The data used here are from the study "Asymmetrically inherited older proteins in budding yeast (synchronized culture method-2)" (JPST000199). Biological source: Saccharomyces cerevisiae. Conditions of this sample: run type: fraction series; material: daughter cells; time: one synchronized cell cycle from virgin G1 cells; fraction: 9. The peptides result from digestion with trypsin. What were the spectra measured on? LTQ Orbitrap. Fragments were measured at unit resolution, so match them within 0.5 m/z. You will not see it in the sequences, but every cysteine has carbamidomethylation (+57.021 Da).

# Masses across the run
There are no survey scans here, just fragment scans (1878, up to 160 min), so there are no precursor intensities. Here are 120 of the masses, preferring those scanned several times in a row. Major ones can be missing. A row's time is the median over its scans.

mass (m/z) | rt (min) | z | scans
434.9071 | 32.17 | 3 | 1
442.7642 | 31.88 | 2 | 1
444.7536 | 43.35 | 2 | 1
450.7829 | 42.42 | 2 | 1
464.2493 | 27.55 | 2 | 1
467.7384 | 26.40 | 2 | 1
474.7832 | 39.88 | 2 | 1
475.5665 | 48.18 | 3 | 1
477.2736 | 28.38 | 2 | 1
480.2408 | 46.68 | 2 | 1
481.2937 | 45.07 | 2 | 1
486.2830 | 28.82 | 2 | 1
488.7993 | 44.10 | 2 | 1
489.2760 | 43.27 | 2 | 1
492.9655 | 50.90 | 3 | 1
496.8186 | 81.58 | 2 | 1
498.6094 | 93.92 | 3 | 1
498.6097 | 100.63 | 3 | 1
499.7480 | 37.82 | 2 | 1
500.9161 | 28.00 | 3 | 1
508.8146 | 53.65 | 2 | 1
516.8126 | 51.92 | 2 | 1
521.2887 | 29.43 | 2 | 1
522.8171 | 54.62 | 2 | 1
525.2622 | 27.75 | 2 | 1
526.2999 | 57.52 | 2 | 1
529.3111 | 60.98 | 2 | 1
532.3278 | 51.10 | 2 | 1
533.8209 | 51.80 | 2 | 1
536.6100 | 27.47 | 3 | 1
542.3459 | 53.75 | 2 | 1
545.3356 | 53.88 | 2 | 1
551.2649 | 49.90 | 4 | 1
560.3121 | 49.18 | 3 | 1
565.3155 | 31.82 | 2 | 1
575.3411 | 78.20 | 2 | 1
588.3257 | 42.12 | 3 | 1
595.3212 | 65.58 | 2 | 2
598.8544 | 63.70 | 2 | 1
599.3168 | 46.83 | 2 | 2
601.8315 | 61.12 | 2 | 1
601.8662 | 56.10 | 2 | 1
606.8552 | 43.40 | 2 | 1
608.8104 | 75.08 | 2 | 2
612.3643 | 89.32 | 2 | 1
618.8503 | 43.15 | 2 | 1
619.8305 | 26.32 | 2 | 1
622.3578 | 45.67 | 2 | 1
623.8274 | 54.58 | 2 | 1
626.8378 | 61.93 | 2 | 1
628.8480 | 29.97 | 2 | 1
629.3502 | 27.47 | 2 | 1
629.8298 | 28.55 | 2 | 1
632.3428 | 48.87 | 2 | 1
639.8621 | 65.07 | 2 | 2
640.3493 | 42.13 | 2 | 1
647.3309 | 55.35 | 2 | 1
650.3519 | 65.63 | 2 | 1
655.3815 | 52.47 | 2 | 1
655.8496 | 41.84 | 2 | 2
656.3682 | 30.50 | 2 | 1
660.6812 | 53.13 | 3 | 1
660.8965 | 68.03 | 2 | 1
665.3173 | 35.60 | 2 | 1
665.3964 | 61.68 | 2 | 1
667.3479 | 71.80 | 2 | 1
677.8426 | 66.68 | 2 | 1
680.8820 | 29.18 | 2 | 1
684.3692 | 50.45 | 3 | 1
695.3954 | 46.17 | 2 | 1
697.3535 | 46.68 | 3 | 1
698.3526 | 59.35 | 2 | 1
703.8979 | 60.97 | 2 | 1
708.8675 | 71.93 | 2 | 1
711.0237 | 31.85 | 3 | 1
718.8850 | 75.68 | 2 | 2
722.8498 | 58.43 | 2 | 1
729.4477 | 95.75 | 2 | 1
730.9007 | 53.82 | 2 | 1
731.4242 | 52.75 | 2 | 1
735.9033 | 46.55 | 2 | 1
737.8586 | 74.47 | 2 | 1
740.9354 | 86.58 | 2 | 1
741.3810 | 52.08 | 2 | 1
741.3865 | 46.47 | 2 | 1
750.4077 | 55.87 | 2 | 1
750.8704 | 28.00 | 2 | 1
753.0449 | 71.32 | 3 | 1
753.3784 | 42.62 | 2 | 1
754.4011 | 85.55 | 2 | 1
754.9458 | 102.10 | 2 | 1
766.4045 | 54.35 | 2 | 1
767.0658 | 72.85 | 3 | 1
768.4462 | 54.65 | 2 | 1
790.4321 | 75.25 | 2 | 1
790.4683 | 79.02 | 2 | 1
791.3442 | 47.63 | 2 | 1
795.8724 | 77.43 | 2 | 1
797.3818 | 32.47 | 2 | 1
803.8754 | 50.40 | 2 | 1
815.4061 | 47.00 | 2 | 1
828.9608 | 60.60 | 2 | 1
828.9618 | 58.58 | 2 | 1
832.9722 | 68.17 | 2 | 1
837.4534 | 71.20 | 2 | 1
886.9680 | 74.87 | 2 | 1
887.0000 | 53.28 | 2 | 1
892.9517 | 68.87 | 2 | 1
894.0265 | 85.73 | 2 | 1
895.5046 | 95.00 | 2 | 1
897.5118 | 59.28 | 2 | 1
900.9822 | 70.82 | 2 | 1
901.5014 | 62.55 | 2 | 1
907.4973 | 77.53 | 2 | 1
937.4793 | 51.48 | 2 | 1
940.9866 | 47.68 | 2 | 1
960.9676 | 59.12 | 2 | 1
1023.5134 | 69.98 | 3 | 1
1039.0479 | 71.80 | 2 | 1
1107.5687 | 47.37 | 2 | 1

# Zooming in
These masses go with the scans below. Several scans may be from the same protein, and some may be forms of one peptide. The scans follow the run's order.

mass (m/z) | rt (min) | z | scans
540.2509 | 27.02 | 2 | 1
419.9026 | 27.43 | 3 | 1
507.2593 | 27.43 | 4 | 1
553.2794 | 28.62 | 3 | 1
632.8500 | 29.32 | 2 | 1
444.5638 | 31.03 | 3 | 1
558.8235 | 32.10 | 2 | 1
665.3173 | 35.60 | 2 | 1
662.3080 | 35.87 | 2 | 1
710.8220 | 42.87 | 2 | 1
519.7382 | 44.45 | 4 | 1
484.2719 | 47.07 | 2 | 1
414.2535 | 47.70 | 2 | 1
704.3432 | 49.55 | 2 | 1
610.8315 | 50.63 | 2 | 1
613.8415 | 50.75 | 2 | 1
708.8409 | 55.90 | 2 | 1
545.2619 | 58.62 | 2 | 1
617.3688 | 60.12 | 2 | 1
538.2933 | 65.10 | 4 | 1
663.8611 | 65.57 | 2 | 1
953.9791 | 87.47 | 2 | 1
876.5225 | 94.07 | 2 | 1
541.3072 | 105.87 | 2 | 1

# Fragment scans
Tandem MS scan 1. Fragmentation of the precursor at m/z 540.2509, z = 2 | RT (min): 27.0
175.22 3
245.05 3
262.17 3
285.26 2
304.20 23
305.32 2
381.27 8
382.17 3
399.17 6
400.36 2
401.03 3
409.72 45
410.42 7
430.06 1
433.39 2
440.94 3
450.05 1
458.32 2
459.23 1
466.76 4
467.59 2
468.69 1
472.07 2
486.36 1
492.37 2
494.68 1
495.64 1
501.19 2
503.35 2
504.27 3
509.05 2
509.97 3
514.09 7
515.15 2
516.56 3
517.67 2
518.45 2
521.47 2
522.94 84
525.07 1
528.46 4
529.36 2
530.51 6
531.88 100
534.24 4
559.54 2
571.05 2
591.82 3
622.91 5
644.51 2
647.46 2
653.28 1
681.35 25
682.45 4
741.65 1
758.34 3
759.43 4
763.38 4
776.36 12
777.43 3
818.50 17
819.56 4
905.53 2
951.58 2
Rank 1: FNHFTEER (confidence 99%)
From: V-type proton ATPase subunit F (VMA7, P39111)
Annotated peaks: y6++ (409.72), y5 (681.35), y2 (304.20), y6 (818.50), b6 (776.36), b3-H2O (381.27), b3 (399.17), y4 (534.24), y7++ (466.76), y5 isotope (682.45), b6-NH3 (759.43), y6 isotope (819.56), b6-H2O (758.34), y1 (175.22), b6 isotope (777.43), b2 (262.17), b2-NH3 (245.05), b7 (905.53), b3 isotope (400.36)

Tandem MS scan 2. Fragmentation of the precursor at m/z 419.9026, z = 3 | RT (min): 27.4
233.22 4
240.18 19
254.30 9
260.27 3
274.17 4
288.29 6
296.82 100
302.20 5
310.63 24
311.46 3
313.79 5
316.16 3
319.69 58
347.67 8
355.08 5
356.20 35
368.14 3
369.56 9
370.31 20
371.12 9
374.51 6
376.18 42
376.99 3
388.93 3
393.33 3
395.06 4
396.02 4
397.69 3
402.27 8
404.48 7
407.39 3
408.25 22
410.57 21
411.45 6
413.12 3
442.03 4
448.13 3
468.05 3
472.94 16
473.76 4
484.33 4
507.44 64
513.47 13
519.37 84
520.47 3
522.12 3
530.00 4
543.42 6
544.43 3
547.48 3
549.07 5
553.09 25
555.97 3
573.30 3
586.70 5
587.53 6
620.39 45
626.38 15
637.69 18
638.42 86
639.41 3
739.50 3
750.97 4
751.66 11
Rank 1: AQHAVILDQEK[Label:13C(6)] (confidence 95%)
From: Small ribosomal subunit protein eS25A (RPS25A, Q3E792) (or a close relative)
Annotated peaks: y5 (638.42), b5 (507.44), y5++ (319.69), b6 (620.39), y6++ (376.18), b6++ or y5-H2O++ (310.63), b4 (408.25), y3 (410.57), y6 (751.66), b5++ (254.30), y3 isotope (411.45), y5 isotope (639.41)

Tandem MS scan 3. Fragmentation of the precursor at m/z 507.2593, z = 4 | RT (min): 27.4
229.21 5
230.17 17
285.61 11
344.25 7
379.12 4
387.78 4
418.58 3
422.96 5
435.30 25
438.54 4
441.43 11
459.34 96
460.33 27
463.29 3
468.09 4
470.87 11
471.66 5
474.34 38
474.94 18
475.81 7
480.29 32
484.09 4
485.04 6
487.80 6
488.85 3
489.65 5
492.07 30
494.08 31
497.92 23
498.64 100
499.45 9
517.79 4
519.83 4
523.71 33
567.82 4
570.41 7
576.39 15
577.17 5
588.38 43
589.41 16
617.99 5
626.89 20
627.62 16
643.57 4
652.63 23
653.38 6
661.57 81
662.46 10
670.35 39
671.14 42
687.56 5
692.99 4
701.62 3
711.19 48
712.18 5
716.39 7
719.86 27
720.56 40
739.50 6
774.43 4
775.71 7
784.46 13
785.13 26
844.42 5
Rank 1: ETNKPHTETITSVEPTNK (confidence 99%)
From: Protein SPA2 (SPA2, P23201)
Annotated peaks: y4 (459.34), b12-H2O++ (661.57), y5 (588.38), b12++ (670.35), y4 isotope (460.33), b13++ or y13-H2O++ (719.86), b11++ (626.89), y4++ (230.17), y5 isotope (589.41), b10++ (576.39), b14++ (784.46), b5++ (285.61), y7 (774.43), b9++ (519.83)

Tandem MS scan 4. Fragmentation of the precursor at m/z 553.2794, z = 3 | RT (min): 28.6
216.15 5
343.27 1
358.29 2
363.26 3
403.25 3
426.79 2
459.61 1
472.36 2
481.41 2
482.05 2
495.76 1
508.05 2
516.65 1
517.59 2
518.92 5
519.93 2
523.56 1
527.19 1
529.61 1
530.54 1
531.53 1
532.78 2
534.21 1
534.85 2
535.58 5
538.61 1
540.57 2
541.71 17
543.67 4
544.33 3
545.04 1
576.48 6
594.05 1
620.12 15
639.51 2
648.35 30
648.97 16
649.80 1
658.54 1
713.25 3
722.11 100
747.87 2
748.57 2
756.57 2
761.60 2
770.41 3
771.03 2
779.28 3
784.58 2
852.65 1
Rank 1: TNFGSDAIHKDEPVK (confidence 99%)
From: Something about silencing protein 5 (SAS5, Q99314)
Annotated peaks: y13++ (722.11), y12++ (648.35), y11++ (620.12), y10++ (576.48), b2 (216.15), y9++ (518.92), b3 (363.26), y14++ (779.28), b4-NH3 (403.25), b14++ (756.57)

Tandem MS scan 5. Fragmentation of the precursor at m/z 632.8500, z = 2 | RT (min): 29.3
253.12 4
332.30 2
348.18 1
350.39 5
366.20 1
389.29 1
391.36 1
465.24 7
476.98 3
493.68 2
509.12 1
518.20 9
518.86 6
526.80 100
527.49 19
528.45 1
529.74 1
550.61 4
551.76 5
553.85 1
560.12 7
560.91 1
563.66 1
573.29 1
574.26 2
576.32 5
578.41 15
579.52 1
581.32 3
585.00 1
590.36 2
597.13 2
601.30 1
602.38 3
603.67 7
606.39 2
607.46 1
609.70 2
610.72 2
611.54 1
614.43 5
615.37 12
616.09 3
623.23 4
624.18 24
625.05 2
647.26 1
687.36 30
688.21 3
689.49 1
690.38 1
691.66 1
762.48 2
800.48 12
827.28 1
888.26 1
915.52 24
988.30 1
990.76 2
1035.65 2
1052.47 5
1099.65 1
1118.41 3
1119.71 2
Rank 1: IVHDIPINSEK (confidence 99%)
From: ATP-dependent RNA helicase DBP7 (DBP7, P36120)
Annotated peaks: y9++ (526.80), y6 (687.36), precursor-H2O++ (624.18), y8 (915.52), b5 (578.41), y7 (800.48), y9-H2O++ or y9-NH3++ (518.20), b4 (465.24), y9 (1052.47), b3 (350.39), y10++ (576.32), y6 isotope (688.21), b5 isotope (579.52)

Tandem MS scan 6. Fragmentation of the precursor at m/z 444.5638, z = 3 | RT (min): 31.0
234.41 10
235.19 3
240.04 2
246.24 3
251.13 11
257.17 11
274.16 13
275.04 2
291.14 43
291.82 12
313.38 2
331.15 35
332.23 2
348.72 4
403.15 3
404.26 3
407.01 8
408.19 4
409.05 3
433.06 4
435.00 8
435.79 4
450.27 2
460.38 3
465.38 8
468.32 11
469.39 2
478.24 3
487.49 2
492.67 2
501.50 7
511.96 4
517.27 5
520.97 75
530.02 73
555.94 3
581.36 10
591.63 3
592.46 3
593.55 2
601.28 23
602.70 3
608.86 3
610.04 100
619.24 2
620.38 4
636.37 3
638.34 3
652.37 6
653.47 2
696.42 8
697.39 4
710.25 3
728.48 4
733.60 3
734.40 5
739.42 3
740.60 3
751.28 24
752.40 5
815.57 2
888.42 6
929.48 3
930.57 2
Rank 1: ICENLDIHPSK[Label:13C(6)] (confidence 95%)
From: Ribose-phosphate pyrophosphokinase 5 (PRS5, Q12265)
Annotated peaks: y10++ (610.04), y9-H2O++ (520.97), y9++ (530.02), y10-NH3++ or y10-H2O++ (601.28), b2 (274.16), b10-H2O++ (581.36), y8++ (465.38), b4 (517.27), b3 (403.15), y8 (929.48), y7 (815.57), y2 (240.04)

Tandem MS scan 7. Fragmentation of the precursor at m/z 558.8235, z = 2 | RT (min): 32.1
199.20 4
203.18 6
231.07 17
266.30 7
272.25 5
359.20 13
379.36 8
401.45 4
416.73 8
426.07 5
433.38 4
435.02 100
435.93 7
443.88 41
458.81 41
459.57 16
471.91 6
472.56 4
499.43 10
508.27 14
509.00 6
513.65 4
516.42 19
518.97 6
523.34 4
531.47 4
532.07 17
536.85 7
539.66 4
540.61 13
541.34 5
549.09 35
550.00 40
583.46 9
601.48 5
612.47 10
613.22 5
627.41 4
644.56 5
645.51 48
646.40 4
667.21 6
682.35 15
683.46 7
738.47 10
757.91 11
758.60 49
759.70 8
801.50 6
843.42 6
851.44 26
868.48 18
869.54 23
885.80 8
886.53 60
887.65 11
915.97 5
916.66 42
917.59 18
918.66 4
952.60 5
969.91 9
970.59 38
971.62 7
Rank 1: TEQIEHILK[Label:13C(6)] (confidence 99%)
From: Acetyl-CoA carboxylase (ACC1, Q00955)
Annotated peaks: y7 (886.53), y6 (758.60), y5 (645.51), y7++ (443.88), precursor-H2O++ (550.00), b7 (851.44), y7-NH3 (869.54), y4 (516.42), b2 (231.07), y8++ (508.27), b3 (359.20), y7 isotope (887.65), b6 (738.47), y4-NH3 or y8-H2O++ (499.43), b5-H2O (583.46), y3 (379.36), y6 isotope (759.70), y2 (266.30), a2 (203.18), b5 (601.48), y5 isotope (646.40), y5-H2O (627.41)

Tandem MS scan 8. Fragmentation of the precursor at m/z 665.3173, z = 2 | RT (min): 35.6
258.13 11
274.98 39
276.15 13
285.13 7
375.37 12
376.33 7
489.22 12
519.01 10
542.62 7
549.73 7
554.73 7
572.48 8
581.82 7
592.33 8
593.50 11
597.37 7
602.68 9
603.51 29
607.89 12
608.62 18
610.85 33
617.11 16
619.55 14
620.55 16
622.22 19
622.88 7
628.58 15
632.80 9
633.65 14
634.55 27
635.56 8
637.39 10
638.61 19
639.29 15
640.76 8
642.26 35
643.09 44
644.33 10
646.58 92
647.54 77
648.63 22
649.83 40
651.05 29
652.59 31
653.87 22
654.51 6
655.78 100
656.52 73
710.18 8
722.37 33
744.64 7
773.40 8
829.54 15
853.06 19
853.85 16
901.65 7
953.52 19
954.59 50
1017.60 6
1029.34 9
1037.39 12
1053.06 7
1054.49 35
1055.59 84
Rank 1: NCTTMLNNVEK[Label:13C(6)] (confidence 98%)
From: D-serine dehydratase (DSD1, P53095)
Annotated peaks: y9 (1055.59), precursor-H2O++ (656.52), y8 (954.59), b2 (274.98), y6 (722.37), b2-NH3 (258.13), y5-NH3 (592.33)

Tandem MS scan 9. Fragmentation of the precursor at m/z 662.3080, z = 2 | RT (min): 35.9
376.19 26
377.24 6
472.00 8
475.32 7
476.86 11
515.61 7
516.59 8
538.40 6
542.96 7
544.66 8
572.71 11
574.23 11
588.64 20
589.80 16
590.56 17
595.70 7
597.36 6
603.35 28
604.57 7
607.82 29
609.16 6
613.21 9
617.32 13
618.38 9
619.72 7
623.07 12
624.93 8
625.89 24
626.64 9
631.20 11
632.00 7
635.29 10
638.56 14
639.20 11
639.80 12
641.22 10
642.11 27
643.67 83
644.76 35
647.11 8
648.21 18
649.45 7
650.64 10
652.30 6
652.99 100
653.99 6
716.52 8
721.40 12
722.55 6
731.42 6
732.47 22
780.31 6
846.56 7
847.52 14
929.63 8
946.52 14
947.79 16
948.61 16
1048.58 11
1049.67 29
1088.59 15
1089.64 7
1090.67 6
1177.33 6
Relative to scan 8, this peptide measures about 6.02 Da lighter. Shifted by that mass: scan 8's y6 to 716.52, y8 to 948.61, y9 to 1049.67.
Rank 1: NCTTMLNNVEK (confidence 99%)
From: D-serine dehydratase (DSD1, P53095)
Annotated peaks: precursor-H2O++ (652.99), y9 (1049.67), y5 (603.35), b3 (376.19), y8 (948.61), y7 (847.52), b6 (721.40), b9 (1048.58), y6 (716.52), b3 isotope (377.24), b6 isotope (722.55)

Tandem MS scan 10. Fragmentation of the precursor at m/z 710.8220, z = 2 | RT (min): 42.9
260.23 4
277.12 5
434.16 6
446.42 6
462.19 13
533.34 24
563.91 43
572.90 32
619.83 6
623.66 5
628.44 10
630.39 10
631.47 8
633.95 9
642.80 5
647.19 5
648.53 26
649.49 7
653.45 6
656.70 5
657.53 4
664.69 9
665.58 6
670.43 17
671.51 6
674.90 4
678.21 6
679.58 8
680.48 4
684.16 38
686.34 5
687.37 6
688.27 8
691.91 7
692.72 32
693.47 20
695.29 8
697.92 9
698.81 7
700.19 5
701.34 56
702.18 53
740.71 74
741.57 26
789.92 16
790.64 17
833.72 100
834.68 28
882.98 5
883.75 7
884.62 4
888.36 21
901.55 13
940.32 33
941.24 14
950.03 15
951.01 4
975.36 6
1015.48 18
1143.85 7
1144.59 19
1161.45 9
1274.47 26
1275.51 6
Rank 1: FEENCAHSWIK (confidence 99%)
From: Cytochrome c oxidase assembly factor 6 (COA6, Q3E846)
Annotated peaks: precursor-H2O++ (701.34), y9-H2O++ (563.91), y9++ (572.90), b10 (1274.47), y4 (533.34), b7 (888.36), y9 (1144.59), y8 (1015.48), y5 (670.43), y7 (901.55), y10-H2O++ (628.44), b9 (1161.45), b8 (975.36), y5-NH3 (653.45), b10 isotope (1275.51), y5 isotope (671.51), y3 (446.42), b2 (277.12), y2 (260.23)

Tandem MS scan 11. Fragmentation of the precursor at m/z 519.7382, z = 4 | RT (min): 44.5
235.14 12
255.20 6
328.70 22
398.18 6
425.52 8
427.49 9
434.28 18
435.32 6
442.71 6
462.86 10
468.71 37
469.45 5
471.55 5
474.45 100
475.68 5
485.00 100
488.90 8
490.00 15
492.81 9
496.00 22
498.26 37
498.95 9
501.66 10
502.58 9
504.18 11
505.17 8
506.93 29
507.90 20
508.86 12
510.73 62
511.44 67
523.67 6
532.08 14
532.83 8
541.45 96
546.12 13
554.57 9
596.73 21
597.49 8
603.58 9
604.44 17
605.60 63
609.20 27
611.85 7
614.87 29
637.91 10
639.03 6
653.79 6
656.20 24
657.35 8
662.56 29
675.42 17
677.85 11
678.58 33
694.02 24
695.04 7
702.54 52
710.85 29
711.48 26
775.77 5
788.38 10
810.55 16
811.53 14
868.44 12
Rank 1: FSFNCPNQIDNDDPHKK (confidence 99%)
From: Putative glycosyltransferase HOC1 (HOC1, P47124)
Annotated peaks: y12+++ (474.45), y8++ (485.00), y9++ (541.45), y10++ (605.60), b8++ (498.26), y15+++ (614.87), y11++ (662.56), y12++ (710.85), b5 (656.20), b2 (235.14), b5 isotope (657.35), y4++ (255.20)

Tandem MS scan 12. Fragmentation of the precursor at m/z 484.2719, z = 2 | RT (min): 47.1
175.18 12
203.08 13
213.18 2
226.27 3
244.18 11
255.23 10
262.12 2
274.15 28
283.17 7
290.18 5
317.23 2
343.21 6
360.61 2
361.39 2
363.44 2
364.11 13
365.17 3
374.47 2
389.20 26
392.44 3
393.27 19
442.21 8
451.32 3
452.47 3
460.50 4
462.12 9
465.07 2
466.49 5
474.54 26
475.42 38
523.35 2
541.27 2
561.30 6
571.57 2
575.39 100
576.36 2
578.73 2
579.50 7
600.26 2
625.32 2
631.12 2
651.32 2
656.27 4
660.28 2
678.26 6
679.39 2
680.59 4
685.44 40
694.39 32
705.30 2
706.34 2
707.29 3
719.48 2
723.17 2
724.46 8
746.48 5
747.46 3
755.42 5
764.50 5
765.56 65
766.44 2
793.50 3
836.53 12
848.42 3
Rank 1: MAALSVVDR[Label:13C(6)] (confidence 45%)
From: [NU+] prion formation protein 1 (NEW1, Q08972), if the peptide is right
Annotated peaks: y7 (765.56), precursor-H2O++ (475.42), y6 (694.39), b3 (274.15), b2 (203.08), y8 (836.53), a2 (175.18), y7 isotope (766.44)

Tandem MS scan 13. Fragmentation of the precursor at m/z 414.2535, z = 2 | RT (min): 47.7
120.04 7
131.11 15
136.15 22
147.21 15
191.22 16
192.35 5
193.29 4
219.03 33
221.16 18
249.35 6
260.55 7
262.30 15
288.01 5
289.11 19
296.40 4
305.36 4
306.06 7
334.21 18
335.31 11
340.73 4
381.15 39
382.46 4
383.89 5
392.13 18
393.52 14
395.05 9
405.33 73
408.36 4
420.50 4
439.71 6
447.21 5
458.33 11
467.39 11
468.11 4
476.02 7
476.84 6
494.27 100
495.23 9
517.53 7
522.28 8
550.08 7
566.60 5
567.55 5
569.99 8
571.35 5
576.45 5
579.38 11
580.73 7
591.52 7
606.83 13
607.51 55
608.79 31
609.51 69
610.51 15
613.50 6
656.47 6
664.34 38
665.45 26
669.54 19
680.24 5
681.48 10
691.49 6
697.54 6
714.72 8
Rank 1: YGIILDK[Label:13C(6)] (confidence 95%)
From: Alanine--tRNA ligase, mitochondrial (ALA1, P40825)
Annotated peaks: y4 (494.27), precursor-H2O++ (405.33), y5 (607.51), y3 (381.15), y6 (664.34), b3 (334.21), b2 (221.16), y4 isotope (495.23), a3 (306.06), b4 (447.21)

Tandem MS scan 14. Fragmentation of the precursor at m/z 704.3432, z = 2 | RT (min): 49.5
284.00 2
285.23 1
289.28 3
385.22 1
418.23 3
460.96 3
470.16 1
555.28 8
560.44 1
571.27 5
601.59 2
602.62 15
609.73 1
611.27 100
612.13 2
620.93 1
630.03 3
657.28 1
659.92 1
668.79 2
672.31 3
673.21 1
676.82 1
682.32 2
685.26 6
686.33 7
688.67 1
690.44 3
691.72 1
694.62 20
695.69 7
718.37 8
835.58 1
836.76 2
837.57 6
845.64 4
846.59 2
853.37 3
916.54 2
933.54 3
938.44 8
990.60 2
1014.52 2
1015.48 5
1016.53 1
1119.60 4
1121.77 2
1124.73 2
Rank 1: ADPWTLYHENR[Label:13C(6)] (confidence 98%)
From: Alpha-1,2-mannosyltransferase MNN5 (MNN5, P46982)
Annotated peaks: y9++ (611.27), y9-H2O++ (602.62), y7 (938.44), y6 (837.57), b5 (571.27), y10++ (668.79)

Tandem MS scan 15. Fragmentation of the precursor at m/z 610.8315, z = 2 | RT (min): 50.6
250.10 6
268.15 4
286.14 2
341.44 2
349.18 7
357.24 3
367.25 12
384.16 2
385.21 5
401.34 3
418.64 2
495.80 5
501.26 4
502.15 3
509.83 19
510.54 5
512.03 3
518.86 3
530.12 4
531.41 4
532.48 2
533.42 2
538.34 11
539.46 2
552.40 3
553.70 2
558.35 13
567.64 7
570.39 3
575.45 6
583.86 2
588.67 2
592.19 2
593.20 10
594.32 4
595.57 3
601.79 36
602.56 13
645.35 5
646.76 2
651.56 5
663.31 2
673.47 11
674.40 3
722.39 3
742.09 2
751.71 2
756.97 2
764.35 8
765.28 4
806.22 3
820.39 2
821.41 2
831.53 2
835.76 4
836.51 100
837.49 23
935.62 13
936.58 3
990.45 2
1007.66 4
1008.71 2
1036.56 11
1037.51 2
Rank 1: SPTVYDNAILK (confidence 99%)
From: Phosphoribosylformylglycinamidine synthase (ADE6, P38972)
Annotated peaks: y7 (836.51), precursor-H2O++ (601.79), y7 isotope (837.49), y9-H2O++ (509.83), y8 (935.62), y5 (558.35), b4-H2O (367.25), y9 (1036.56), y6 (673.47), b4 (385.21), b6-H2O (645.35), b3-H2O (268.15), y9++ (518.86), a4 (357.24), y8 isotope (936.58), y6 isotope (674.40), b6 (663.31), b3 (286.14), a8 (820.39), y9 isotope (1037.51)

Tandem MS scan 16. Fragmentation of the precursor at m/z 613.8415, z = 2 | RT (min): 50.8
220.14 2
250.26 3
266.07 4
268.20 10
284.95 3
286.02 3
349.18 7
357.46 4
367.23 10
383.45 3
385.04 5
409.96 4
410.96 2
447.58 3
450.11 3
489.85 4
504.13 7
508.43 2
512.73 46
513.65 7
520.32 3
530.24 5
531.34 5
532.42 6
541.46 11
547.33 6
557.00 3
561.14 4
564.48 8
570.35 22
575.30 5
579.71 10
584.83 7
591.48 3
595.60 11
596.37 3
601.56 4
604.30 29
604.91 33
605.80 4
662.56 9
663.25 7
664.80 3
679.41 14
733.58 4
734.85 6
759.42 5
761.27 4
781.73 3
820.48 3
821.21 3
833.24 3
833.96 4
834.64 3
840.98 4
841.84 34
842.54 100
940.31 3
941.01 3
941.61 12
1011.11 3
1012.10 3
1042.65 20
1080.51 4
Relative to scan 15, this peptide measures about 6.02 Da heavier. Moved by the same mass: that scan's y5 to 564.48, y6 to 679.41, y7 to 842.54, y8 to 941.61, y9 to 1042.65.
Rank 1: SPTVYDNAILK[Label:13C(6)] (confidence 99%)
From: Phosphoribosylformylglycinamidine synthase (ADE6, P38972)
Annotated peaks: y7 (842.54), precursor-H2O++ (604.91), y10++ (570.35), y9 (1042.65), y6 (679.41), y8 (941.61), b3-H2O (268.20), b4-H2O (367.23), y5 (564.48), b5-H2O (530.24), b7-H2O (759.42), a8 (820.48), a5 (520.32)

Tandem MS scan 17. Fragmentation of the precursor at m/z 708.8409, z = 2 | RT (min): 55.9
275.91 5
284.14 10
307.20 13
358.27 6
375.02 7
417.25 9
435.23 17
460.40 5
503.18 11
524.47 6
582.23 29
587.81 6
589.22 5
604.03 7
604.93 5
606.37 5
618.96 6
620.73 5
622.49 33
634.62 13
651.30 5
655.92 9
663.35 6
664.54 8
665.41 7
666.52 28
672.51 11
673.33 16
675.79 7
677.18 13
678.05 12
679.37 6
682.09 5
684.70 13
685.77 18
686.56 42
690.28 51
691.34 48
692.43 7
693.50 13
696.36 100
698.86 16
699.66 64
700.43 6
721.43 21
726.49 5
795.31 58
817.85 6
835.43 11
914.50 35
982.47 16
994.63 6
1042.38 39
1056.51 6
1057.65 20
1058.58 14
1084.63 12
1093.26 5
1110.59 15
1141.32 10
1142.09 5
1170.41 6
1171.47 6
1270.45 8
Rank 1: DCVQLVNFQCK[Label:13C(6)] (confidence 60%)
From: Proliferating cell nuclear antigen (POL30, P15873), if the peptide is right
Annotated peaks: precursor-H2O++ (699.66), y8 (1042.38), y7 (914.50), b4 (503.18), b3 (375.02), b2 (275.91), y10++ (651.30)

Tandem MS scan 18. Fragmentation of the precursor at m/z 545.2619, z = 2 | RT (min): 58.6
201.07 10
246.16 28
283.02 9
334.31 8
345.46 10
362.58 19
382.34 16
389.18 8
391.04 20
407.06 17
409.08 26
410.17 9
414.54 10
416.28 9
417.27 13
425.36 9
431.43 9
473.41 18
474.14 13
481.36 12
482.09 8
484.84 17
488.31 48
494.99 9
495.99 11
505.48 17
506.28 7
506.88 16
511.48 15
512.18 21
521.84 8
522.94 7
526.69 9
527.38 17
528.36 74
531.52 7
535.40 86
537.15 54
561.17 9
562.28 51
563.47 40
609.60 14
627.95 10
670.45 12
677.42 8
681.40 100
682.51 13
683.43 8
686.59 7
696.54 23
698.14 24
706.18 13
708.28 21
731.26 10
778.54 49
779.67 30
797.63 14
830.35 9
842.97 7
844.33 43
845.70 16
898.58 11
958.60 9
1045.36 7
Rank 1: MNYLGDWGK[Label:13C(6)] (confidence 98%)
From: Arginine--tRNA ligase, cytoplasmic (YDR341C, Q05506)
Annotated peaks: y6 (681.40), precursor-NH3++ (537.15), b5-NH3 (562.28), y7 (844.33), b2 (246.16), b3 (409.08), b3-H2O (391.04), y6 isotope (682.51), b5-H2O (561.17), b3 isotope (410.17), y8 (958.60), b6-NH3 (677.42)

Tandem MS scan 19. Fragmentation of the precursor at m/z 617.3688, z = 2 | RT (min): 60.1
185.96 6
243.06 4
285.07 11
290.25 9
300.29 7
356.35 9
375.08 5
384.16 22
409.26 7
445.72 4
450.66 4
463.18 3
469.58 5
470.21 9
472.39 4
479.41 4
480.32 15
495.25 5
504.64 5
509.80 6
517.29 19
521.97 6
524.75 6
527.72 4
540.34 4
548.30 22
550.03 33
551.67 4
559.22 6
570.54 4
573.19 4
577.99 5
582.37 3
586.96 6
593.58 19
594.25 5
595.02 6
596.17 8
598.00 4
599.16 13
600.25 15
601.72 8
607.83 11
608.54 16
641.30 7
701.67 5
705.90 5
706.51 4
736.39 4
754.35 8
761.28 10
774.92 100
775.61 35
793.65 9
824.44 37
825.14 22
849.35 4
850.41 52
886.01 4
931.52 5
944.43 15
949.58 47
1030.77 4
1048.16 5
Rank 1: GQVVGSIIALDR[Label:13C(6)] (confidence 99%)
From: Orotate phosphoribosyltransferase 1 (URA5, P13298)
Annotated peaks: y8 (850.41), y9 (949.58), b4 (384.16), y5 (593.58), precursor-H2O++ (608.54), y4 (480.32), b3 (285.07), a4 (356.35), y7 (793.65), b8 (754.35), y3 (409.26), b7 (641.30), b2 (185.96), y9-H2O (931.52), y6 (706.51), b8-H2O (736.39), y4-NH3 (463.18)

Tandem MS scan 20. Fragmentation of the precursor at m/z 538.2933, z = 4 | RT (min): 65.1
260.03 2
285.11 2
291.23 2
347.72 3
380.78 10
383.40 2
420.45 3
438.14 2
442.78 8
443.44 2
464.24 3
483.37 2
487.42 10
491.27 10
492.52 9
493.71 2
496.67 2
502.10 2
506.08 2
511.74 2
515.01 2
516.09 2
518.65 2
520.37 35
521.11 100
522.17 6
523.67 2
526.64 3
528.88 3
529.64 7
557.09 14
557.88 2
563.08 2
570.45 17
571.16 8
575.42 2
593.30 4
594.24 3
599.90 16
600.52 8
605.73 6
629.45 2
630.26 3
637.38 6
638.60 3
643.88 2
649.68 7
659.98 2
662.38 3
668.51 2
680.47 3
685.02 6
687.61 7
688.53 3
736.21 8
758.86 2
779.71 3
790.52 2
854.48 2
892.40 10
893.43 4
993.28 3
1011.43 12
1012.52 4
Rank 1: FGMQESPDLVGVLK[Label:13C(6)]PHIDR[Label:13C(6)] (confidence 99%)
From: Reticulon-like protein 2 (RTN2, Q12443)
Annotated peaks: y14+++ (520.37), y16-H2O+++ (599.90), y15-H2O+++ (557.09), y13+++ (491.27), b8 (892.40), y13++ (736.21), b5 (593.30), b8 isotope (893.43), b4 (464.24), y14++ (779.71), b6 (680.47)

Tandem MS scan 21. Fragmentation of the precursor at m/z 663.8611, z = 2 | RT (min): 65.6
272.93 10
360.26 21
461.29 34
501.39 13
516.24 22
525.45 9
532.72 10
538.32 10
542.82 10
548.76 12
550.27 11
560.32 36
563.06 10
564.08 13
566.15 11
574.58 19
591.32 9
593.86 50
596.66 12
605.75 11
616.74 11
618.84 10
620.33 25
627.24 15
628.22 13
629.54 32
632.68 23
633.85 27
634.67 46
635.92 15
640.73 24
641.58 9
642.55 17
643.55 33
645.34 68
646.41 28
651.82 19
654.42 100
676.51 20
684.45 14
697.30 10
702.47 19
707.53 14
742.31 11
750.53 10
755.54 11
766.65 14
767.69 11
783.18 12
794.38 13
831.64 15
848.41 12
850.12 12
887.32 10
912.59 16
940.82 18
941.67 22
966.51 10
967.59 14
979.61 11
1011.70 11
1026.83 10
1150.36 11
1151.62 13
Rank 1: FFTRGANASAKR isolated at M+1 (confidence 20%); or ANSSTLIHQLSR (confidence 20%)
Different peptides fit this precursor.
Annotated peaks (first sequence): precursor-H2O++ (654.42), y4 (461.29), y10++ (516.24), b11 (1151.62), b7 (794.38), b8-NH3 (848.41), b5-H2O (591.32)

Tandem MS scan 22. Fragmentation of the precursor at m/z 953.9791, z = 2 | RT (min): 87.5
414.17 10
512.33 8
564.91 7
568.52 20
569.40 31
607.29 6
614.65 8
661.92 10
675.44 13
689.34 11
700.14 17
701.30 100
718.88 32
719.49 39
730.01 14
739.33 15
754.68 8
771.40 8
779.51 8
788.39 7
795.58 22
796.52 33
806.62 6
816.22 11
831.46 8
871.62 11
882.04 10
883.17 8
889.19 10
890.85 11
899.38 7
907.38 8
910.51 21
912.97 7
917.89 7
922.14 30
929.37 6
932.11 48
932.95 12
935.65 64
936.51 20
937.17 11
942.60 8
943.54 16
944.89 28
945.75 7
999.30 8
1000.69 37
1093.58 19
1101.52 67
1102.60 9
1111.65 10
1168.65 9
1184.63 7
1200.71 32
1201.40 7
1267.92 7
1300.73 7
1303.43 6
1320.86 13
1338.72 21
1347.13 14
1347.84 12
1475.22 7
Rank 1: SSEGAQFVTGFGGIGAM[Oxidation]LR[Label:13C(6)] (confidence 99%)
From: Eukaryotic peptide chain release factor subunit 1 (SUP45, P12385)
Annotated peaks: y11 (1101.52), y10 (1000.69), y8 (796.52), y12 (1200.71), y5 (569.40), precursor-H2O++ (944.89), b14 (1338.72), y18++ (910.51), b11-H2O (1093.58), y9 (943.54), y13 (1347.84), b7-H2O (689.34), b5-H2O (414.17), b11 (1111.65), b12 (1168.65), y11 isotope (1102.60), y4 (512.33), y8-NH3 (779.51), b9 (907.38), b8-H2O (788.39), b8 (806.62)

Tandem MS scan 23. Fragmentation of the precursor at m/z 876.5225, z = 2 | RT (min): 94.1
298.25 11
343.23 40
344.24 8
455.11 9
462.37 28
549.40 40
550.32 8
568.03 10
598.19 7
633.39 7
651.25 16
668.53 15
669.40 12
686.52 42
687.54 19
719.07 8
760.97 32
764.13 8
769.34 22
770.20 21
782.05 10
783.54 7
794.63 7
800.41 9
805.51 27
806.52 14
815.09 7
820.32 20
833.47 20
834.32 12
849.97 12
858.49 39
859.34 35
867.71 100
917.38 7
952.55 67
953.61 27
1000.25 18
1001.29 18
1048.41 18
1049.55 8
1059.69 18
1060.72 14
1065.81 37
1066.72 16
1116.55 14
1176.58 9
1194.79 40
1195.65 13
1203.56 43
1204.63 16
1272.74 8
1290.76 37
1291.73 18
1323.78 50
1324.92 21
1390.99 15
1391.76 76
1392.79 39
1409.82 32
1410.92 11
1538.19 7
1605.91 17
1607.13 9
Rank 1: unknown

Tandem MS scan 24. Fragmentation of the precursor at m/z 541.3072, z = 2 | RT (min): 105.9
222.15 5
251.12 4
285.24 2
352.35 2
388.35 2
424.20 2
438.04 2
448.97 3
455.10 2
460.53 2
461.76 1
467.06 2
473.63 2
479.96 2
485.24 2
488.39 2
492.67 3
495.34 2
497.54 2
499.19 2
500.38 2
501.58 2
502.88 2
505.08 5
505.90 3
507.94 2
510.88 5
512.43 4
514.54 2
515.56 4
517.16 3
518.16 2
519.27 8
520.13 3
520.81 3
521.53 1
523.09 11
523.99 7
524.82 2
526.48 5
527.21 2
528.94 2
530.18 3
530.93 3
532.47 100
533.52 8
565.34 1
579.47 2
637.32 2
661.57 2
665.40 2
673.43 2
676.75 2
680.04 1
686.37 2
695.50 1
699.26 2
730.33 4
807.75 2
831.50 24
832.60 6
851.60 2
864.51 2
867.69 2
Rank 1: YSTVVFPLR (confidence 65%)
From: ATP-dependent RNA helicase SUV3, mitochondrial (SUV3, A6ZWL8), if the peptide is right
Annotated peaks: y7 (831.50), y7 isotope (832.60), y6 (730.33), b2 (251.12)

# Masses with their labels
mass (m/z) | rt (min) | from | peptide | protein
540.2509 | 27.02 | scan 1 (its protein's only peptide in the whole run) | FNHFTEER | VMA7 (rests on one peptide)
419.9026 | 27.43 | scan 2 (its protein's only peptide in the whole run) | AQHAVILDQEK[Label:13C(6)] | RPS25A (or a close relative) (rests on one peptide)
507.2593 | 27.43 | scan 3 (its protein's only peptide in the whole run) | ETNKPHTETITSVEPTNK | SPA2 (rests on one peptide)
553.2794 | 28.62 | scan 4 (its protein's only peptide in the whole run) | TNFGSDAIHKDEPVK | SAS5 (rests on one peptide)
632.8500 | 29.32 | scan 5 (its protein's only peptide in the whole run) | IVHDIPINSEK | DBP7 (rests on one peptide)
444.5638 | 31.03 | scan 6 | ICENLDIHPSK[Label:13C(6)] | PRS5
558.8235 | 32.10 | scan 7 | TEQIEHILK[Label:13C(6)] | ACC1
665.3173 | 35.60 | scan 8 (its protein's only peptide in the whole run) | NCTTMLNNVEK[Label:13C(6)] | DSD1 (rests on one peptide)
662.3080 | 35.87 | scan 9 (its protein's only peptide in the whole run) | NCTTMLNNVEK | DSD1 (rests on one peptide)
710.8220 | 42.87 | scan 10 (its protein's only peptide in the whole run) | FEENCAHSWIK | COA6 (rests on one peptide)
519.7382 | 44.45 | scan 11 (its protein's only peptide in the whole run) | FSFNCPNQIDNDDPHKK | HOC1 (rests on one peptide)
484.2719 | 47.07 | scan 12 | MAALSVVDR[Label:13C(6)] (only a guess) | NEW1, if the peptide is right
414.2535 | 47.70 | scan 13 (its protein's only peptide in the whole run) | YGIILDK[Label:13C(6)] | ALA1 (rests on one peptide)
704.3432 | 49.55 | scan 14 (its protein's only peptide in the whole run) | ADPWTLYHENR[Label:13C(6)] | MNN5 (rests on one peptide)
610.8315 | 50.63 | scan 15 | SPTVYDNAILK | ADE6
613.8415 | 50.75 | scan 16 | SPTVYDNAILK[Label:13C(6)] | ADE6
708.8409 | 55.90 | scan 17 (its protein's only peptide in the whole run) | DCVQLVNFQCK[Label:13C(6)] (uncertain) | POL30, if the peptide is right (rests on one peptide)
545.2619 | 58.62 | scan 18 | MNYLGDWGK[Label:13C(6)] | YDR341C
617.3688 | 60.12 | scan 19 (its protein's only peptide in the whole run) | GQVVGSIIALDR[Label:13C(6)] | URA5 (rests on one peptide)
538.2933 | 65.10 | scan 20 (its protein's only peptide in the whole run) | FGMQESPDLVGVLK[Label:13C(6)]PHIDR[Label:13C(6)] | RTN2 (rests on one peptide)
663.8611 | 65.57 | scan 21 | FFTRGANASAKR isolated at M+1 (only a guess) | -
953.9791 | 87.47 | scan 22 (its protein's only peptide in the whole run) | SSEGAQFVTGFGGIGAM[Oxidation]LR[Label:13C(6)] | SUP45 (rests on one peptide)
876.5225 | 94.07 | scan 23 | unknown | -
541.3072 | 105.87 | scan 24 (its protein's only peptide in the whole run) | YSTVVFPLR (uncertain) | SUV3, if the peptide is right (rests on one peptide)